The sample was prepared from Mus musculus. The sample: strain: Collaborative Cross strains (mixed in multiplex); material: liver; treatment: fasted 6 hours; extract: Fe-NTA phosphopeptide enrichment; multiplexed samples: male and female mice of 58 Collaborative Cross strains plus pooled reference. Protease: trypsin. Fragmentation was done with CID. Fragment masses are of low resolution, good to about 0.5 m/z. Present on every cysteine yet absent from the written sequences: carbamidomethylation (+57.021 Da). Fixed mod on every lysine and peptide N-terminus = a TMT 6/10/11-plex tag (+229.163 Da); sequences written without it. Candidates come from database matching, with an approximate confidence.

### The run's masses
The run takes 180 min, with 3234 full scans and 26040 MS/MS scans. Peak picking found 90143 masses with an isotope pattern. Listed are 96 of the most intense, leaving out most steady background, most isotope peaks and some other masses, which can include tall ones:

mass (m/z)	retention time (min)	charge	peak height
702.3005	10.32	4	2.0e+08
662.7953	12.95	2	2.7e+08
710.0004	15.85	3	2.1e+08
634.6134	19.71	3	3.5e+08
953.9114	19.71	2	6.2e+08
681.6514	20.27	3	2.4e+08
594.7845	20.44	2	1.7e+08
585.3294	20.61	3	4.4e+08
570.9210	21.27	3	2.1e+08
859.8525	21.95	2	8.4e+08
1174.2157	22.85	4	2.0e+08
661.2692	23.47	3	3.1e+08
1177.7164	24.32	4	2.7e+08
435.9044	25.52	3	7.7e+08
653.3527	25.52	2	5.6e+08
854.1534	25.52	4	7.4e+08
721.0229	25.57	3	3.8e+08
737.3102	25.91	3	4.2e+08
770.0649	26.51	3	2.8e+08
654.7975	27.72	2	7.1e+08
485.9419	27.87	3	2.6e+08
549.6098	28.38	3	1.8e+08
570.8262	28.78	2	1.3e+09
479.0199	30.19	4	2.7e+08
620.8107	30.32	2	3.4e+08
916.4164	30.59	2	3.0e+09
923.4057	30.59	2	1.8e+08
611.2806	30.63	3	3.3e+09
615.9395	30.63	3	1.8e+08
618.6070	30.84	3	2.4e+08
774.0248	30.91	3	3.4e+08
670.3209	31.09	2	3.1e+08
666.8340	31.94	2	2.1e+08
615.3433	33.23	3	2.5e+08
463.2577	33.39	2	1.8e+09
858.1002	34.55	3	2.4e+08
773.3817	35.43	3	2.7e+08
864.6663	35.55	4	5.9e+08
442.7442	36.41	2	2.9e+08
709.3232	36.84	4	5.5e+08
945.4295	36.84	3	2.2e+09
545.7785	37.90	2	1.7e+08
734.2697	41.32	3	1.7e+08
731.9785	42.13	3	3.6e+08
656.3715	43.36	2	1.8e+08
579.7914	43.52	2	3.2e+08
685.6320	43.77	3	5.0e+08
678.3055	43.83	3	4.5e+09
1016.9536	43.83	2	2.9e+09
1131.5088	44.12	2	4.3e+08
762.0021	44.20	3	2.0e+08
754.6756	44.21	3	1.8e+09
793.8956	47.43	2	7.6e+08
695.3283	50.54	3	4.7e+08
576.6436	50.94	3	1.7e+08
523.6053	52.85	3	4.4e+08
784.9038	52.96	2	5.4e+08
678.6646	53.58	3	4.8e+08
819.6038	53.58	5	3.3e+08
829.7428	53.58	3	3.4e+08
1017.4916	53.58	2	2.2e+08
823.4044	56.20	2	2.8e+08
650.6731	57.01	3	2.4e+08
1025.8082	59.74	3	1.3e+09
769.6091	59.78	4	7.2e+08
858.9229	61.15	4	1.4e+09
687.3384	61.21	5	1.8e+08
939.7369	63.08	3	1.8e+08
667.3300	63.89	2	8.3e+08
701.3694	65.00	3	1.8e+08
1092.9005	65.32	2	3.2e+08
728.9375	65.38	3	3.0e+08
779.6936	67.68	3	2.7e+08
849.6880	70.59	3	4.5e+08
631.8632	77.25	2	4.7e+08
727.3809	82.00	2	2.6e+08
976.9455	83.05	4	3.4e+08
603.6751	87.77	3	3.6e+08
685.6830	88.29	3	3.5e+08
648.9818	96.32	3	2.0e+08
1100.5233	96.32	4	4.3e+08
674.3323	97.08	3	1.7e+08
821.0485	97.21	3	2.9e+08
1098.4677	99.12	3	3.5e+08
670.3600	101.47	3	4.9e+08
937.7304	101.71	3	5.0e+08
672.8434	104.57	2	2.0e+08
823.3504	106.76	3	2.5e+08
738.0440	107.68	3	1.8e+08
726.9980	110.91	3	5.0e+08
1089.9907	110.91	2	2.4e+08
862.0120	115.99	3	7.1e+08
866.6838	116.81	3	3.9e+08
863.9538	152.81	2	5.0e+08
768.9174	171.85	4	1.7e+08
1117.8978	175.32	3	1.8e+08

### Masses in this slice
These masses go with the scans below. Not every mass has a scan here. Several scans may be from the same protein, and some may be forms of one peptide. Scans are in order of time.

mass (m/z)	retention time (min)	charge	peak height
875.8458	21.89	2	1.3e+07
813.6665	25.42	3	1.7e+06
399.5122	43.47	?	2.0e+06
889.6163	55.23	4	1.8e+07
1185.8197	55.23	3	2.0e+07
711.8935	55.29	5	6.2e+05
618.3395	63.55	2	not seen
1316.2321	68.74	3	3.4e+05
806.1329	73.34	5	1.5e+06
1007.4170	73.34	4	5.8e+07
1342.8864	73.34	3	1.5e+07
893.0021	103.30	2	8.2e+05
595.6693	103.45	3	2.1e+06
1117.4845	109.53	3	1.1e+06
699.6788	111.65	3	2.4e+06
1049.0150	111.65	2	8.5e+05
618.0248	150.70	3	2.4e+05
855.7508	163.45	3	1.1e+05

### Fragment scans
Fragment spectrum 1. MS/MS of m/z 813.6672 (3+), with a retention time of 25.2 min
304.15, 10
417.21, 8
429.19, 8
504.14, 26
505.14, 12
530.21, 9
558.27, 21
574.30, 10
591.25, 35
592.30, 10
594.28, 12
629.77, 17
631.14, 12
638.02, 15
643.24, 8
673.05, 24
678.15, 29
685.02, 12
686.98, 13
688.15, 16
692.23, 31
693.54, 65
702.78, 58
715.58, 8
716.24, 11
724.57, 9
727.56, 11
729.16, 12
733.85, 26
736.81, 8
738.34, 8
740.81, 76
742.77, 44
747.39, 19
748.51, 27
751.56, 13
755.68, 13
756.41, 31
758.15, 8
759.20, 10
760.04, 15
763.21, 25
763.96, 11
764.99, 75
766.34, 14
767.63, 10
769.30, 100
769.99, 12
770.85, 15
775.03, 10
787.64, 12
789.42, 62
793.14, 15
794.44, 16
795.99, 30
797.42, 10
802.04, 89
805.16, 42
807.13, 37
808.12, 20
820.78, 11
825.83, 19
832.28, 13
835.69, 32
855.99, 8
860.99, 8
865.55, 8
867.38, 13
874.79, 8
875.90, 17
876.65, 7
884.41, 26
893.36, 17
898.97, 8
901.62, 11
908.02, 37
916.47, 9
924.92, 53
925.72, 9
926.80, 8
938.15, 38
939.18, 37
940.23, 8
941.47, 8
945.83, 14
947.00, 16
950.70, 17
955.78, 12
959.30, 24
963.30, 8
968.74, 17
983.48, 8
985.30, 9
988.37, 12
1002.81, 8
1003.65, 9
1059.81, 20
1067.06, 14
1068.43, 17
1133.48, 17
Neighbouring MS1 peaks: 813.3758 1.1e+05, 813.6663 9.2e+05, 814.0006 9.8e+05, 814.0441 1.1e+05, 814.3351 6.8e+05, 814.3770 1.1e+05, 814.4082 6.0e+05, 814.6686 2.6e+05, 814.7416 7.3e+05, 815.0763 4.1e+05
Peptide: AQSN[Deamidated]GSGNGS[Phospho]DSEMDTSSLER
Estimated confidence: medium, 80%
Runners-up: AQSNGSGN[Deamidated]GS[Phospho]DSEMDTSSLER (very low, 10%)
Source protein: Rho GTPase-activating protein 35 (Arhgap35, Q91YM2)
Assigned peaks for the leading candidate: 304.15 -> y2, 417.21 -> y3, 504.14 -> y4, 591.25 -> y5, 692.23 -> y6, 807.13 -> y7, 938.15 -> y8, 747.39 -> y13(2+), 876.65 -> y16(2+), 429.19 -> b2, 631.14 -> b4, 688.15 -> b5, 832.28 -> b7, 643.24 -> b11(2+), 686.98 -> b12(2+), 924.92 -> b16(2+), 1068.43 -> b19(2+), 738.34 -> y13-H2O(2+), 985.30 -> b9-H2O, 594.28 -> b11-H3PO4(2+), 875.90 -> b16-H3PO4(2+), 963.30 -> b18-H3PO4(2+), 592.30 -> y5 13C, 808.12 -> y7 13C

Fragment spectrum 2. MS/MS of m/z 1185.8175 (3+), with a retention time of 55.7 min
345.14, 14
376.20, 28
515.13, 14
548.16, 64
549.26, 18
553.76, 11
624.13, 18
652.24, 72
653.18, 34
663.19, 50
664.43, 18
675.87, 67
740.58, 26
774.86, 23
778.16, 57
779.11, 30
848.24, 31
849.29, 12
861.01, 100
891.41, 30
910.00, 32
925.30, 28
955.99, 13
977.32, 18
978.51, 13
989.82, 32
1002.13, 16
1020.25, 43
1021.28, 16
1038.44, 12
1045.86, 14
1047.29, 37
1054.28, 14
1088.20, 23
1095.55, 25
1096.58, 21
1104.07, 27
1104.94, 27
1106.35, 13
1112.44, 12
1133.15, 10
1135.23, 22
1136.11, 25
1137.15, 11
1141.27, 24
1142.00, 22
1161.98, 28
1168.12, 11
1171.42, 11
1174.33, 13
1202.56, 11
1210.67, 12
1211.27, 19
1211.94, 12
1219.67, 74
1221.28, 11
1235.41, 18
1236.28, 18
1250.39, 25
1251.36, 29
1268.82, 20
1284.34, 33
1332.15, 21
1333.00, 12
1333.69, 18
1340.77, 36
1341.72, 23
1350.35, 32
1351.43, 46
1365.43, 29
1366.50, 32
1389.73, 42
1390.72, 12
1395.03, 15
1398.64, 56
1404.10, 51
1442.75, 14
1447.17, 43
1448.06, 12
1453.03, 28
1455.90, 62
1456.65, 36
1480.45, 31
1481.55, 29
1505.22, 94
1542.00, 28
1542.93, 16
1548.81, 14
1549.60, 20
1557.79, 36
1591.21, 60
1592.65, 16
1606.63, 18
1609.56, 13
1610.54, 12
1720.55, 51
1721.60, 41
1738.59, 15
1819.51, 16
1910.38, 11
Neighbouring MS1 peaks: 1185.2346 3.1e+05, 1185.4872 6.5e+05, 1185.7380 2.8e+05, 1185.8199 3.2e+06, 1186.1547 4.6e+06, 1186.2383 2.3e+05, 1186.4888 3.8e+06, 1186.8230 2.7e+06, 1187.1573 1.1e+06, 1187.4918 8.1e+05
Peptide: DLGHPVEEEDES[Phospho]GDQEDDDDEIDDGDK
Estimated confidence: high, 99%
Runners-up: none in contention
Source protein: General vesicular transport factor p115 (Uso1, Q9Z1Z0)
Assigned peaks: 376.20 -> y1, 548.16 -> y3, 663.19 -> y4, 778.16 -> y5, 891.41 -> y6, 1020.25 -> y7, 1250.39 -> y9, 1365.43 -> y10, 1480.45 -> y11, 1609.56 -> y12, 1404.10 -> y22(2+), 1549.60 -> y25(2+), 345.14 -> b1, 515.13 -> b3, 652.24 -> b4, 848.24 -> b6, 977.32 -> b7, 1106.35 -> b8, 553.76 -> b8(2+), 1235.41 -> b9, 675.87 -> b10(2+), 910.00 -> b14(2+), 1038.44 -> b16(2+), 1268.82 -> b20(2+), 1389.73 -> b22(2+), 1447.17 -> b23(2+), 1054.28 -> y17-H3PO4(2+), 1395.03 -> y22-H2O(2+), 774.86 -> b12-H3PO4(2+), 861.01 -> b14-H3PO4(2+), 925.30 -> b15-H3PO4(2+), 1047.29 -> b17-H3PO4(2+), 1161.98 -> b19-H3PO4(2+), 1219.67 -> b20-H3PO4(2+), 1284.34 -> b21-H3PO4(2+), 1455.90 -> b24-H3PO4(2+), 1542.00 -> b26-H3PO4(2+), 989.82 -> b16-H3PO4(2+) or y16-H3PO4(2+), 549.26 -> y3 13C, 653.18 -> b4 13C, 779.11 -> y5 13C, 849.29 -> b6 13C, 978.51 -> b7 13C, 1021.28 -> y7 13C, 1236.28 -> b9 13C, 1481.55 -> y11 13C, 1610.54 -> y12 13C

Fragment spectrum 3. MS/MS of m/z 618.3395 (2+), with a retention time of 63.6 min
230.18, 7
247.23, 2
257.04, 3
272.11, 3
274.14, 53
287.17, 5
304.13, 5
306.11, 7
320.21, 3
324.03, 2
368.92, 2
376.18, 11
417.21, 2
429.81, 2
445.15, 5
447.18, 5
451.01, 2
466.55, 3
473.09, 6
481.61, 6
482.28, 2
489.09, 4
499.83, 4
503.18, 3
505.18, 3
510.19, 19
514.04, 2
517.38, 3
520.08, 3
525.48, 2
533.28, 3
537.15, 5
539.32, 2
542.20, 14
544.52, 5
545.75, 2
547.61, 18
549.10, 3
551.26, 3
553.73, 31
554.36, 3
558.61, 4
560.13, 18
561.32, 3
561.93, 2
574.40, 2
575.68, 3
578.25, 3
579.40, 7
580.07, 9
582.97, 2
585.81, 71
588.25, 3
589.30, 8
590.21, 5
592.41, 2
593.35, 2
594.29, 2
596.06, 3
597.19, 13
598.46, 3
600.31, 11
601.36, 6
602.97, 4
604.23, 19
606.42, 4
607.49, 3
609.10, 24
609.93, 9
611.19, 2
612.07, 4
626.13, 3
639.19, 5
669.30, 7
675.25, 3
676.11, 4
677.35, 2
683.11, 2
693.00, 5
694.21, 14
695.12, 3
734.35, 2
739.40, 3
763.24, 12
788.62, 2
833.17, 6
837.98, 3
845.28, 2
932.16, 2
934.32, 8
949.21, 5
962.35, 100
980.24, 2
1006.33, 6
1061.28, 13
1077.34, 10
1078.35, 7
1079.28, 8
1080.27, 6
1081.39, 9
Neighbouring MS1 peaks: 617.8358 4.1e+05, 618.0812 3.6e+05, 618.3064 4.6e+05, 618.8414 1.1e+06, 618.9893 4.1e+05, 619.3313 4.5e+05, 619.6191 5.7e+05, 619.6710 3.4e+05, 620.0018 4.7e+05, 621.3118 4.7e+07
Peptide: no confident match

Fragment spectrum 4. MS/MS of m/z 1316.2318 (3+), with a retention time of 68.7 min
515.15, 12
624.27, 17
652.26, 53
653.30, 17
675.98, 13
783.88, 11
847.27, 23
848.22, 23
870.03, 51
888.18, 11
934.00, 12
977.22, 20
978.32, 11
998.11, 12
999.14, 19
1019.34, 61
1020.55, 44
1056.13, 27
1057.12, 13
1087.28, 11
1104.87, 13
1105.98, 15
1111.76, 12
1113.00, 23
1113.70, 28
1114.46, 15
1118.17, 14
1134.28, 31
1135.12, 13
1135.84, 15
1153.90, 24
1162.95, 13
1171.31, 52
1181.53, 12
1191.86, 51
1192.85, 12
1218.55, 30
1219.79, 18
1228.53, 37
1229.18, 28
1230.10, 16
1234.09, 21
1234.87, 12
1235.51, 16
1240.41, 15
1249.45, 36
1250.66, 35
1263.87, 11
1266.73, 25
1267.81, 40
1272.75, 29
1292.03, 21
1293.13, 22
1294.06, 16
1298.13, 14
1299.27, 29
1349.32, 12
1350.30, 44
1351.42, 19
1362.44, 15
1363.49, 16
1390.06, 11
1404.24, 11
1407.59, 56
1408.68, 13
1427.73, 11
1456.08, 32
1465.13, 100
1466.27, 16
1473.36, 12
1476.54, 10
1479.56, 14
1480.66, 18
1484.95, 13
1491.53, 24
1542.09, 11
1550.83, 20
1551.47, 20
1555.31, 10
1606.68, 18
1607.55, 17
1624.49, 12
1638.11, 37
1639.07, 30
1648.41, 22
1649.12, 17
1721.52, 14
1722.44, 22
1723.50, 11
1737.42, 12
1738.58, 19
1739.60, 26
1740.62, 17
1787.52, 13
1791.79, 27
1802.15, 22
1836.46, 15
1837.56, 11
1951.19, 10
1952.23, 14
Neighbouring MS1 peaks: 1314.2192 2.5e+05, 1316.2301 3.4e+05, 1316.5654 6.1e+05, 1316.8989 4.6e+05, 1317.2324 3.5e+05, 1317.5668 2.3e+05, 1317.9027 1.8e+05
Relative to scan 2, the neutral mass is about 391.24 Da heavier. Recurring here: that scan's b3, b4 and b9.
Peptide: DLGHPVEEEDESGDQEDDDDEIDDGDKDQDI
Estimated confidence: high, 99%
Runners-up: none in contention
Source protein: General vesicular transport factor p115 (Uso1, Q9Z1Z0)
Assigned peaks: 847.27 -> y5, 1019.34 -> y7, 1134.28 -> y8, 1249.45 -> y9, 1362.44 -> y10, 1491.53 -> y11, 1606.68 -> y12, 1721.52 -> y13, 515.15 -> b3, 652.26 -> b4, 1235.51 -> b9, 1479.56 -> b11, 783.88 -> b12(2+), 1738.58 -> b14, 870.03 -> b14(2+), 934.00 -> b15(2+), 1056.13 -> b17(2+), 1171.31 -> b19(2+), 1228.53 -> b20(2+), 1293.13 -> b21(2+), 1349.32 -> b22(2+), 653.30 -> b4 13C, 1135.12 -> y8 13C, 1363.49 -> y10 13C, 1607.55 -> y12 13C

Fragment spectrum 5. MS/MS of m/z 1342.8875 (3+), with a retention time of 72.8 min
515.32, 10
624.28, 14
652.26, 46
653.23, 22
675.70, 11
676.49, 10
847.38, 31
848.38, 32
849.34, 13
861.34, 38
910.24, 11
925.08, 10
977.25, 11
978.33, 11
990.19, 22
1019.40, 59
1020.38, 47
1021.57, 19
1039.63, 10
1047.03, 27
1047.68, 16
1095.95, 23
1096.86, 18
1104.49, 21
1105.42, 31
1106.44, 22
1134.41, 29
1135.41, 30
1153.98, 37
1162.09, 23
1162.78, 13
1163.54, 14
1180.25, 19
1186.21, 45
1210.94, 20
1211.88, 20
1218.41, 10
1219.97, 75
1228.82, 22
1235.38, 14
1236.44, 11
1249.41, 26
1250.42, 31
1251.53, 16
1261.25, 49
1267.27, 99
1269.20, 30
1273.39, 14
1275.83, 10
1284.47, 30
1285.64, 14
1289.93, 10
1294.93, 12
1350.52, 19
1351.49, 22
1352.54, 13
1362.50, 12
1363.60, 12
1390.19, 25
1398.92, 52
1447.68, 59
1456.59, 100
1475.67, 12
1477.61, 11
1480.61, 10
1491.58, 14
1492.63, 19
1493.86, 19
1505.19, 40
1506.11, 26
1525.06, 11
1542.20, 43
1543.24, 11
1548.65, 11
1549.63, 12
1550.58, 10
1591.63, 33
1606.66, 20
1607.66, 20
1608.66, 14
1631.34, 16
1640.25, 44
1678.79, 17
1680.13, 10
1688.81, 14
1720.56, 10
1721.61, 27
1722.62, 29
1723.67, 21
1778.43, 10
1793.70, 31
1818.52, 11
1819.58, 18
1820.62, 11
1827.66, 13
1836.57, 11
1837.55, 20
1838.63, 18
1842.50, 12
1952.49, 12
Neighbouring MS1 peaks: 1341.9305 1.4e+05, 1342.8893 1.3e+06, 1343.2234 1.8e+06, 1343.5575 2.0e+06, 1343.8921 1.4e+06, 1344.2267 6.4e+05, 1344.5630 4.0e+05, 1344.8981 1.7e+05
Relative to scan 4, this peptide measures about 79.97 Da heavier. The peaks in common include that scan's y5, y7, y8, y9, y10, y11, y12 and y13. Moved by the same mass, divided by the ion's charge: scan 4's b19(2+) to 1210.94.
Peptide: DLGHPVEEEDES[Phospho]GDQEDDDDEIDDGDKDQDI
Estimated confidence: high, 99%
Runners-up: none in contention
Source protein: General vesicular transport factor p115 (Uso1, Q9Z1Z0)
Assigned peaks: 847.38 -> y5, 1019.40 -> y7, 1134.41 -> y8, 1249.41 -> y9, 1362.50 -> y10, 1491.58 -> y11, 1606.66 -> y12, 1721.61 -> y13, 1836.57 -> y14, 1105.42 -> y17(2+), 1162.78 -> y18(2+), 515.32 -> b3, 652.26 -> b4, 848.38 -> b6, 977.25 -> b7, 1235.38 -> b9, 1350.52 -> b10, 675.70 -> b10(2+), 1210.94 -> b19(2+), 1819.58 -> y14-NH3, 1289.93 -> y21-H3PO4(2+), 1548.65 -> b12-H3PO4, 925.08 -> b15-H3PO4(2+), 1047.03 -> b17-H3PO4(2+), 1104.49 -> b18-H3PO4(2+), 1162.09 -> b19-H3PO4(2+), 1219.97 -> b20-H3PO4(2+), 1284.47 -> b21-H3PO4(2+), 861.34 -> y13(2+) or b14-H3PO4(2+), 1095.95 -> b17(2+) or y17-H2O(2+), 1720.56 -> b14-H3PO4 or b27-H3PO4(2+), 653.23 -> b4 13C, 849.34 -> b6 13C, 1020.38 -> y7 13C, 1236.44 -> b9 13C, 1363.60 -> y10 13C, 1549.63 -> b12-H3PO4 13C, 1607.66 -> y12 13C, 1722.62 -> y13 13C, 1820.62 -> y14-NH3 13C

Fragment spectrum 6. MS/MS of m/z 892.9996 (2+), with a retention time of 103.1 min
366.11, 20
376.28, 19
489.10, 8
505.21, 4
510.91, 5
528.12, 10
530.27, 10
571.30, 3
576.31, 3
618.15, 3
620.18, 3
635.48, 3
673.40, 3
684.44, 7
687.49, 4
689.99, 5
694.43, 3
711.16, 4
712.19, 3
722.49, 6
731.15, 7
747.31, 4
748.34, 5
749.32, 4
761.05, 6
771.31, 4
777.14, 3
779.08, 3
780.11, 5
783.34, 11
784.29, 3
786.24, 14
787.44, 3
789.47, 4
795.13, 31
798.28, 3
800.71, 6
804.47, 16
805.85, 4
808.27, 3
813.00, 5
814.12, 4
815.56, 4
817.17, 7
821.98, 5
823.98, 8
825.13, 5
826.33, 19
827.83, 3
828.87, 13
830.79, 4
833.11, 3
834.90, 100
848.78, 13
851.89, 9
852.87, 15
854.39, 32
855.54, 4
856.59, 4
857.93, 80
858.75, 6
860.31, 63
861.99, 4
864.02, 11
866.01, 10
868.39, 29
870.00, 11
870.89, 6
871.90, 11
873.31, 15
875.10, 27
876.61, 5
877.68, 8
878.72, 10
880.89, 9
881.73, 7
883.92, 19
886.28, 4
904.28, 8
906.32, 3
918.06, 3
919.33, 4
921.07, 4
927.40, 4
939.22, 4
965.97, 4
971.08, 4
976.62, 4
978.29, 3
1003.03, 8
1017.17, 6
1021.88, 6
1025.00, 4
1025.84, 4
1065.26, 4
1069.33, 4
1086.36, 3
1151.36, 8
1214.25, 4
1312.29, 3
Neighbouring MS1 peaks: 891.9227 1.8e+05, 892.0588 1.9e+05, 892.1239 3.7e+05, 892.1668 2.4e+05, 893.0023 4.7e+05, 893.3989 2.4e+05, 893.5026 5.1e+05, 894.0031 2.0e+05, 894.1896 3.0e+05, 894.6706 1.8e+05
Peptide: NLNLVSS[Phospho]TASIK
Estimated confidence: low, 60%
Runners-up: NLNLVS[Phospho]STASIK (very low, 15%); NLNLVSST[Phospho]ASIK (very low, 10%)
Source protein: Rho GTPase-activating protein 35 (Arhgap35, Q91YM2)
Assigned peaks for the leading candidate: 376.28 -> y1, 576.31 -> y3, 748.34 -> y5, 571.30 -> b3, 684.44 -> b4, 783.34 -> b5, 883.92 -> p-H2O(2+), 784.29 -> b5 13C

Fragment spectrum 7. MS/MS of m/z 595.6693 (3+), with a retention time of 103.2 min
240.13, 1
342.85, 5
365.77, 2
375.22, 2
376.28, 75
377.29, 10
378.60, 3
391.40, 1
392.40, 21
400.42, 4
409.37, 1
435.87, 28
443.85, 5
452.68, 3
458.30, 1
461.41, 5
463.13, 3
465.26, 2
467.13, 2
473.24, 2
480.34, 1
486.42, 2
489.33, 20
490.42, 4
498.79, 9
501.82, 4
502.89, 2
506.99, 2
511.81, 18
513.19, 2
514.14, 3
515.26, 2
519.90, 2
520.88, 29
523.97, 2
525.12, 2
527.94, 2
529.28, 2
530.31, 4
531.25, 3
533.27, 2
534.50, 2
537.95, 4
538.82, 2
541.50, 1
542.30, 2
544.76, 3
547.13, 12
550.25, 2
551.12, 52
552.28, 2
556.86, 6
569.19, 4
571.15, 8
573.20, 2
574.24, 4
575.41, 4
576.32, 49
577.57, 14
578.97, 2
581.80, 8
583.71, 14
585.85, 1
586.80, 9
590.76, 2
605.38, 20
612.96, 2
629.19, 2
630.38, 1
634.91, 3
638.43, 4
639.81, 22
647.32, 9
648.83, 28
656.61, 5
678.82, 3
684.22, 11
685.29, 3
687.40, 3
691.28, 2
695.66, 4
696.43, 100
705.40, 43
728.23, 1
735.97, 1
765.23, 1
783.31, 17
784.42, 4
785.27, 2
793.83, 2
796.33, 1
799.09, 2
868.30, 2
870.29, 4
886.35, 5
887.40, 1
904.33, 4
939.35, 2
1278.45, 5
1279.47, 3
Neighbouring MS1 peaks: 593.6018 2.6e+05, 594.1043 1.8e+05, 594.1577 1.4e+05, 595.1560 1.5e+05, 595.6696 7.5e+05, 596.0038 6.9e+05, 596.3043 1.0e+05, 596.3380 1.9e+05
Peptide: NLNLVSS[Phospho]TASIK
Estimated confidence: low, 55%
Runners-up: NLNLVSST[Phospho]ASIK (low, 40%)
Source protein: Rho GTPase-activating protein 35 (Arhgap35, Q91YM2)
Assigned peaks for the leading candidate: 376.28 -> y1, 489.33 -> y2, 576.32 -> y3, 647.32 -> y4, 501.82 -> y7(2+), 551.12 -> y8(2+), 571.15 -> b3, 684.22 -> b4, 783.31 -> b5, 392.40 -> b5(2+), 870.29 -> b6, 435.87 -> b6(2+), 605.38 -> b9(2+), 648.83 -> b10(2+), 705.40 -> b11(2+), 452.68 -> y7-H3PO4(2+), 520.88 -> b8-H3PO4(2+), 639.81 -> b10-H2O(2+), 696.43 -> b11-H2O(2+), 377.29 -> y1 13C, 490.42 -> y2 13C, 685.29 -> b4 13C, 784.42 -> b5 13C

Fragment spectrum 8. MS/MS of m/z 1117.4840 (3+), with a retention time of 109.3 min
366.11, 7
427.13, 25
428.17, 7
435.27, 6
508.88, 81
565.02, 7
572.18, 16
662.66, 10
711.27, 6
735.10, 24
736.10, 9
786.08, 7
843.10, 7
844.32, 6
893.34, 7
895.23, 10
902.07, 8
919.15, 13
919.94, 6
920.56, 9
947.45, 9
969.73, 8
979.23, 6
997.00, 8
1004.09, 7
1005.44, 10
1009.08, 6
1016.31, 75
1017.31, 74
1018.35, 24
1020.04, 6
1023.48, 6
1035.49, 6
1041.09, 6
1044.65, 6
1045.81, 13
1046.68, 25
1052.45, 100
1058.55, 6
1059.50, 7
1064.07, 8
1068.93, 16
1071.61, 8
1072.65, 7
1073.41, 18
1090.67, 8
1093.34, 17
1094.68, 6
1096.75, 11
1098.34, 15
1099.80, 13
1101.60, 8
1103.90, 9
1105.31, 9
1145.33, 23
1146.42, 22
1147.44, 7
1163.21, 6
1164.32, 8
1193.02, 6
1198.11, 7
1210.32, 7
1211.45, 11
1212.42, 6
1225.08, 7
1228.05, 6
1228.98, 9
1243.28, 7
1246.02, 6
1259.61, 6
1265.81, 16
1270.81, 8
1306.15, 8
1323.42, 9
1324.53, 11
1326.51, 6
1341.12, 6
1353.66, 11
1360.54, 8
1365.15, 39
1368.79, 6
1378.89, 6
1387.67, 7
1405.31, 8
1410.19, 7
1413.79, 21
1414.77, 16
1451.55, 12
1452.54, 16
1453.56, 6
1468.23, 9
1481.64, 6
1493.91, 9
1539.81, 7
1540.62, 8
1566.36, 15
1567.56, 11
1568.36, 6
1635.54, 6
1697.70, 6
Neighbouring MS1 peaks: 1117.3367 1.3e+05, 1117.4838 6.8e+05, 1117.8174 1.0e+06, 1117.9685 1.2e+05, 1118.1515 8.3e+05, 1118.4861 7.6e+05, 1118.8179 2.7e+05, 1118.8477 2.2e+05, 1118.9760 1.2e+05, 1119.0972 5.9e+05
Peptide: AGS[Phospho]PLCNSNLQDS[Phospho]EEDVEPPSYHLFR
Estimated confidence: fairly high, 95%
Runners-up: none in contention
Source protein: Rho GTPase-activating protein 35 (Arhgap35, Q91YM2)
Assigned peaks: 572.18 -> y4, 919.15 -> y7, 1016.31 -> y8, 508.88 -> y8(2+), 1145.33 -> y9, 1228.98 -> y20(2+), 1365.15 -> y22(2+), 1413.79 -> y23(2+), 895.23 -> b6, 1009.08 -> b7, 1210.32 -> b9, 1323.42 -> b10, 1451.55 -> b11, 1566.36 -> b12, 427.13 -> b3-H3PO4, 1635.54 -> b13-H3PO4, 947.45 -> b15-H3PO4(2+), 1341.12 -> b22-H3PO4(2+), 735.10 -> y5 or b5, 428.17 -> b3-H3PO4 13C

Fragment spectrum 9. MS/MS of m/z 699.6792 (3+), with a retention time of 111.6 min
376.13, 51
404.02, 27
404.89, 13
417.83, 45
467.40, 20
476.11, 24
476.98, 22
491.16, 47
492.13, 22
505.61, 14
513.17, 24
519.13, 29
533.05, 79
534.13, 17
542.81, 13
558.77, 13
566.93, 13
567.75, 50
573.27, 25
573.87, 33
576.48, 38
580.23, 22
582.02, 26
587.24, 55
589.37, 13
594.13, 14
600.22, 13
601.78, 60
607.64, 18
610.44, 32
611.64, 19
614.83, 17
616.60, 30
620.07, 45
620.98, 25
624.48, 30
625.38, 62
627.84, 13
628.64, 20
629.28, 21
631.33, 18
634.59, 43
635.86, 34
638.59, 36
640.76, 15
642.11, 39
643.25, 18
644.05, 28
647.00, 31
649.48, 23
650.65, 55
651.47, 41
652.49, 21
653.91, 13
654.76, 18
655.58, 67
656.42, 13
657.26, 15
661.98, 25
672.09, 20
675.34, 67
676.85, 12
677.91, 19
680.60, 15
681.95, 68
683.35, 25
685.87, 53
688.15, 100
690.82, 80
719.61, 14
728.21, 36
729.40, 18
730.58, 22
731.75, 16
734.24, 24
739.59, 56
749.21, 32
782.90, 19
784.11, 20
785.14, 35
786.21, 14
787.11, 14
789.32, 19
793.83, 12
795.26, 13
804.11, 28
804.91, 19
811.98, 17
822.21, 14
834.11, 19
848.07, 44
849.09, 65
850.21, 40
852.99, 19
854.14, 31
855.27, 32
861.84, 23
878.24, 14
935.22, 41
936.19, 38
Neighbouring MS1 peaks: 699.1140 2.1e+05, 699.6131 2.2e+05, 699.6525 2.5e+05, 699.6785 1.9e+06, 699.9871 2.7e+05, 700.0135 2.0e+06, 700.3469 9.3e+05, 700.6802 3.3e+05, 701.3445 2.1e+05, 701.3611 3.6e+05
Peptide: GLLSQGS[Phospho]PLSWEETQR
Estimated confidence: fairly high, 95%
Runners-up: none in contention
Source protein: Glutamate--cysteine ligase catalytic subunit (Gclc, P97494)
Assigned peaks: 404.02 -> y3, 533.05 -> y4, 848.07 -> y6, 935.22 -> y7, 749.21 -> y12(2+), 513.17 -> b3, 600.22 -> b4, 728.21 -> b5, 625.38 -> b10(2+), 782.90 -> b12(2+), 849.09 -> y14(2+) or b14-H3PO4(2+), 534.13 -> y4 13C, 729.40 -> b5 13C

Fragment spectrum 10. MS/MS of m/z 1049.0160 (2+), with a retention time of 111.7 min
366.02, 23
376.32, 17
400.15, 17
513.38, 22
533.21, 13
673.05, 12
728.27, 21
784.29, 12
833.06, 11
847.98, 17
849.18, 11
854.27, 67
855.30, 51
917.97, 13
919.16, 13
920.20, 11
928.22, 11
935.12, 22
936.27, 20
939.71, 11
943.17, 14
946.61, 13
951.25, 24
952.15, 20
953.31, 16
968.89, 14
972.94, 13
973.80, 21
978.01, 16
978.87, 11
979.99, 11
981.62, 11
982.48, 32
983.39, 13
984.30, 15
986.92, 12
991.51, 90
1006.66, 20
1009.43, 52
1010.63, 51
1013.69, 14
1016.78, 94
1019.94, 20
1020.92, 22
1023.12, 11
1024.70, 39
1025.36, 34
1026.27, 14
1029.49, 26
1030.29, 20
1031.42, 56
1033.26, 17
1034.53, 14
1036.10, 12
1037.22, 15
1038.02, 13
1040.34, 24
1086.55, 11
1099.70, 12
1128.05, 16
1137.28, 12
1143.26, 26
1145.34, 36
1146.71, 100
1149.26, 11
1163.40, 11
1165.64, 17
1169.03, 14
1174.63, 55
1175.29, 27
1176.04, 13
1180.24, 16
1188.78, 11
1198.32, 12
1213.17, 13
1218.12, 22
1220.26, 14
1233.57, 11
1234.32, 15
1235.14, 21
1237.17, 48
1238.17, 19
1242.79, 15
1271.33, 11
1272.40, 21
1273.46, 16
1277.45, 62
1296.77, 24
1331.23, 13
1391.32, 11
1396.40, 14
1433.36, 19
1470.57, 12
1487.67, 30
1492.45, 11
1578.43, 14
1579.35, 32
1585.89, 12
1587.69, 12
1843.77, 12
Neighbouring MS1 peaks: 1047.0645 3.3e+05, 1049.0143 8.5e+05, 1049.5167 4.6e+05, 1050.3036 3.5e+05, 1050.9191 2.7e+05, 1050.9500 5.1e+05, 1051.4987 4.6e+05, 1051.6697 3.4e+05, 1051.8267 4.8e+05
The same neutral mass as scan 9, in a different charge state and at about the same time. The peaks in common include that scan's b3, b5 and y4.
Peptide: GLLSQGS[Phospho]PLSWEETQR
Estimated confidence: medium, 80%
Runners-up: GLLS[Phospho]QGSPLSWEETQR (very low, 5%)
Source protein: Glutamate--cysteine ligase catalytic subunit (Gclc, P97494)
Assigned peaks for the leading candidate: 533.21 -> y4, 1145.34 -> y9, 400.15 -> b2, 513.38 -> b3, 728.27 -> b5, 854.27 -> b7-H3PO4, 1031.42 -> b8-H2O or y8-NH3, 1040.34 -> p-H2O(2+)

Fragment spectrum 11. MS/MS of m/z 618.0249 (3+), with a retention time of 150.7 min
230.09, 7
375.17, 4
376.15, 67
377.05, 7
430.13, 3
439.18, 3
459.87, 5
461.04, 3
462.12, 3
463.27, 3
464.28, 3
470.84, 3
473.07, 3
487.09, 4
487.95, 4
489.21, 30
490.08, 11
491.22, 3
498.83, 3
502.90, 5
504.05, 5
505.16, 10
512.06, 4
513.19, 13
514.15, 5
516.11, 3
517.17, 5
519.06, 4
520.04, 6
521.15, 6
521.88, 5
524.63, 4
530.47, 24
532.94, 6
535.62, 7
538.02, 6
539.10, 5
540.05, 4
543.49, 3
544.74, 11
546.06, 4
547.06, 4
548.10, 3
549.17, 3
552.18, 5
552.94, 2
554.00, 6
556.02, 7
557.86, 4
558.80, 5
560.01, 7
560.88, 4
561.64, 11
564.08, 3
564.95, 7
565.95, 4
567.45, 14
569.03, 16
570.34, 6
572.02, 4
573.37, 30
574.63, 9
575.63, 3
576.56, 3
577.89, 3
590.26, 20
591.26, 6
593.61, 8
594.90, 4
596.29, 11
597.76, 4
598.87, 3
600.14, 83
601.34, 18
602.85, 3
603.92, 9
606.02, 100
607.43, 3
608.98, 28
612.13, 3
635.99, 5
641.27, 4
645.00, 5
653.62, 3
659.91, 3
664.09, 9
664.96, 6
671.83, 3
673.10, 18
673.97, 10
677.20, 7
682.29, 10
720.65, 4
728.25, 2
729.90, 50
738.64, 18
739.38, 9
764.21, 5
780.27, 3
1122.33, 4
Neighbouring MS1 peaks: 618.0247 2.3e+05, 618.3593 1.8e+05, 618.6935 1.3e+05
Peptide: LGLPTS[Phospho]PLSSTLK
Estimated confidence: fairly high, 90%
Runners-up: LGLPT[Phospho]SPLSSTLK (very low, 10%)
Source protein: Centrosomal protein of 135 kDa (Cep135, Q6P5D4)
Assigned peaks for the leading candidate: 376.15 -> y1, 489.21 -> y2, 590.26 -> y3, 513.19 -> b3, 544.74 -> b8(2+), 682.29 -> b11(2+), 738.64 -> b12(2+), 729.90 -> b12-H2O(2+), 377.05 -> y1 13C, 490.08 -> y2 13C, 514.15 -> b3 13C, 591.26 -> y3 13C

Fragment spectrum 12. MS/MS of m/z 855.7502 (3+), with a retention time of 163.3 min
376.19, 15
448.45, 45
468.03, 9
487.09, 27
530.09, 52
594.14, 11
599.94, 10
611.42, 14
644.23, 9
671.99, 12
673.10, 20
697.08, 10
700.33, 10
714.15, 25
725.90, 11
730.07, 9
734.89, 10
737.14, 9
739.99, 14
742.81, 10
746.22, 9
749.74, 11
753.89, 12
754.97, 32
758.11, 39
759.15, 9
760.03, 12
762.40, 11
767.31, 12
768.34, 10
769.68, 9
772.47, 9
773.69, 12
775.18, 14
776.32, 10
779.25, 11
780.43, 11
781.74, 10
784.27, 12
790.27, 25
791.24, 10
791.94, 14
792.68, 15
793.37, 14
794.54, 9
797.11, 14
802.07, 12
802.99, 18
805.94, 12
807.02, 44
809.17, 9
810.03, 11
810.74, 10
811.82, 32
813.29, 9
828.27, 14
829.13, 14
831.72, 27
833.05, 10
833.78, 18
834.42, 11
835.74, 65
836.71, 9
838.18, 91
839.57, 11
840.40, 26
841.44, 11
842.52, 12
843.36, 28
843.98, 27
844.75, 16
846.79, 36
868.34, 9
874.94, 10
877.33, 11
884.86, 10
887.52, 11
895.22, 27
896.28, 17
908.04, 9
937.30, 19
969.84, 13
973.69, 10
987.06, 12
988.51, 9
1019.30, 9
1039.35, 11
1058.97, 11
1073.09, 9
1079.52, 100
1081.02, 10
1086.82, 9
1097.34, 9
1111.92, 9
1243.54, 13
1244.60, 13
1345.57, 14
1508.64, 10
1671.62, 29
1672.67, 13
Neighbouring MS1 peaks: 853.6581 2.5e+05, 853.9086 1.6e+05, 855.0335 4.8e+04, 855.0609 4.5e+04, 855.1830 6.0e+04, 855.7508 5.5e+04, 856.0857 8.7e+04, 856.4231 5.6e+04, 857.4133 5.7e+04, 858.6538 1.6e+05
Peptide: GFLDGVYSFEYYPST[Phospho]PGK
Estimated confidence: medium, 70%
Runners-up: GFLDGVYSFEYYPS[Phospho]TPGK (very low, 20%)
Source protein: Filamin-B (Flnb, Q80X90)
Assigned peaks for the leading candidate: 376.19 -> y1, 448.45 -> y6(2+), 611.42 -> y8(2+), 749.74 -> y10(2+), 673.10 -> b10(2+), 835.74 -> b12(2+), 530.09 -> y3 or y7(2+), 700.33 -> y5-H3PO4 or y10-H3PO4(2+)

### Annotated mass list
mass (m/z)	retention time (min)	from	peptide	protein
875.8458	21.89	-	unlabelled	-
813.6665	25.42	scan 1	AQSN[Deamidated]GSGNGS[Phospho]DSEMDTSSLER (uncertain)	Arhgap35
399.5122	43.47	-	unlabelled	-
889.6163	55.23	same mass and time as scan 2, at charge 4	DLGHPVEEEDES[Phospho]GDQEDDDDEIDDGDK	Uso1
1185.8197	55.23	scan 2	DLGHPVEEEDES[Phospho]GDQEDDDDEIDDGDK	Uso1
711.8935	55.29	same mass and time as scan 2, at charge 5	DLGHPVEEEDES[Phospho]GDQEDDDDEIDDGDK	Uso1
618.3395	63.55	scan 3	unlabelled	-
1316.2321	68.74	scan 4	DLGHPVEEEDESGDQEDDDDEIDDGDKDQDI	Uso1
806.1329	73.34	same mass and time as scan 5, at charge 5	DLGHPVEEEDES[Phospho]GDQEDDDDEIDDGDKDQDI	Uso1
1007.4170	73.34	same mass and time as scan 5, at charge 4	DLGHPVEEEDES[Phospho]GDQEDDDDEIDDGDKDQDI	Uso1
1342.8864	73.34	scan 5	DLGHPVEEEDES[Phospho]GDQEDDDDEIDDGDKDQDI	Uso1
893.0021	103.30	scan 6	NLNLVSS[Phospho]TASIK (site uncertain)	Arhgap35
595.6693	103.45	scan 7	NLNLVSS[Phospho]TASIK (site uncertain)	Arhgap35
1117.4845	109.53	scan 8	AGS[Phospho]PLCNSNLQDS[Phospho]EEDVEPPSYHLFR	Arhgap35
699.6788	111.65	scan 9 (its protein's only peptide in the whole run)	GLLSQGS[Phospho]PLSWEETQR	Gclc (rests on one peptide)
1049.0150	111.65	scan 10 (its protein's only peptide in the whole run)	GLLSQGS[Phospho]PLSWEETQR (site uncertain)	Gclc (rests on one peptide)
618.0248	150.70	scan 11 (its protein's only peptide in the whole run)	LGLPTS[Phospho]PLSSTLK (site uncertain)	Cep135 (rests on one peptide)
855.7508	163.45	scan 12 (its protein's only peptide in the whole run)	GFLDGVYSFEYYPST[Phospho]PGK (site uncertain)	Flnb (rests on one peptide)

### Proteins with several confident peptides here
- Scans 1, 6, 7 and 8: 3 peptides of Rho GTPase-activating protein 35 (Arhgap35, Q91YM2). These scans cover residues 764-775, 973-998 and 1125-1145 of its 1499 residues.
- Scans 2, 4 and 5: 2 peptides of General vesicular transport factor p115 (Uso1, Q9Z1Z0). These scans cover residues 929-959 of its 959 residues.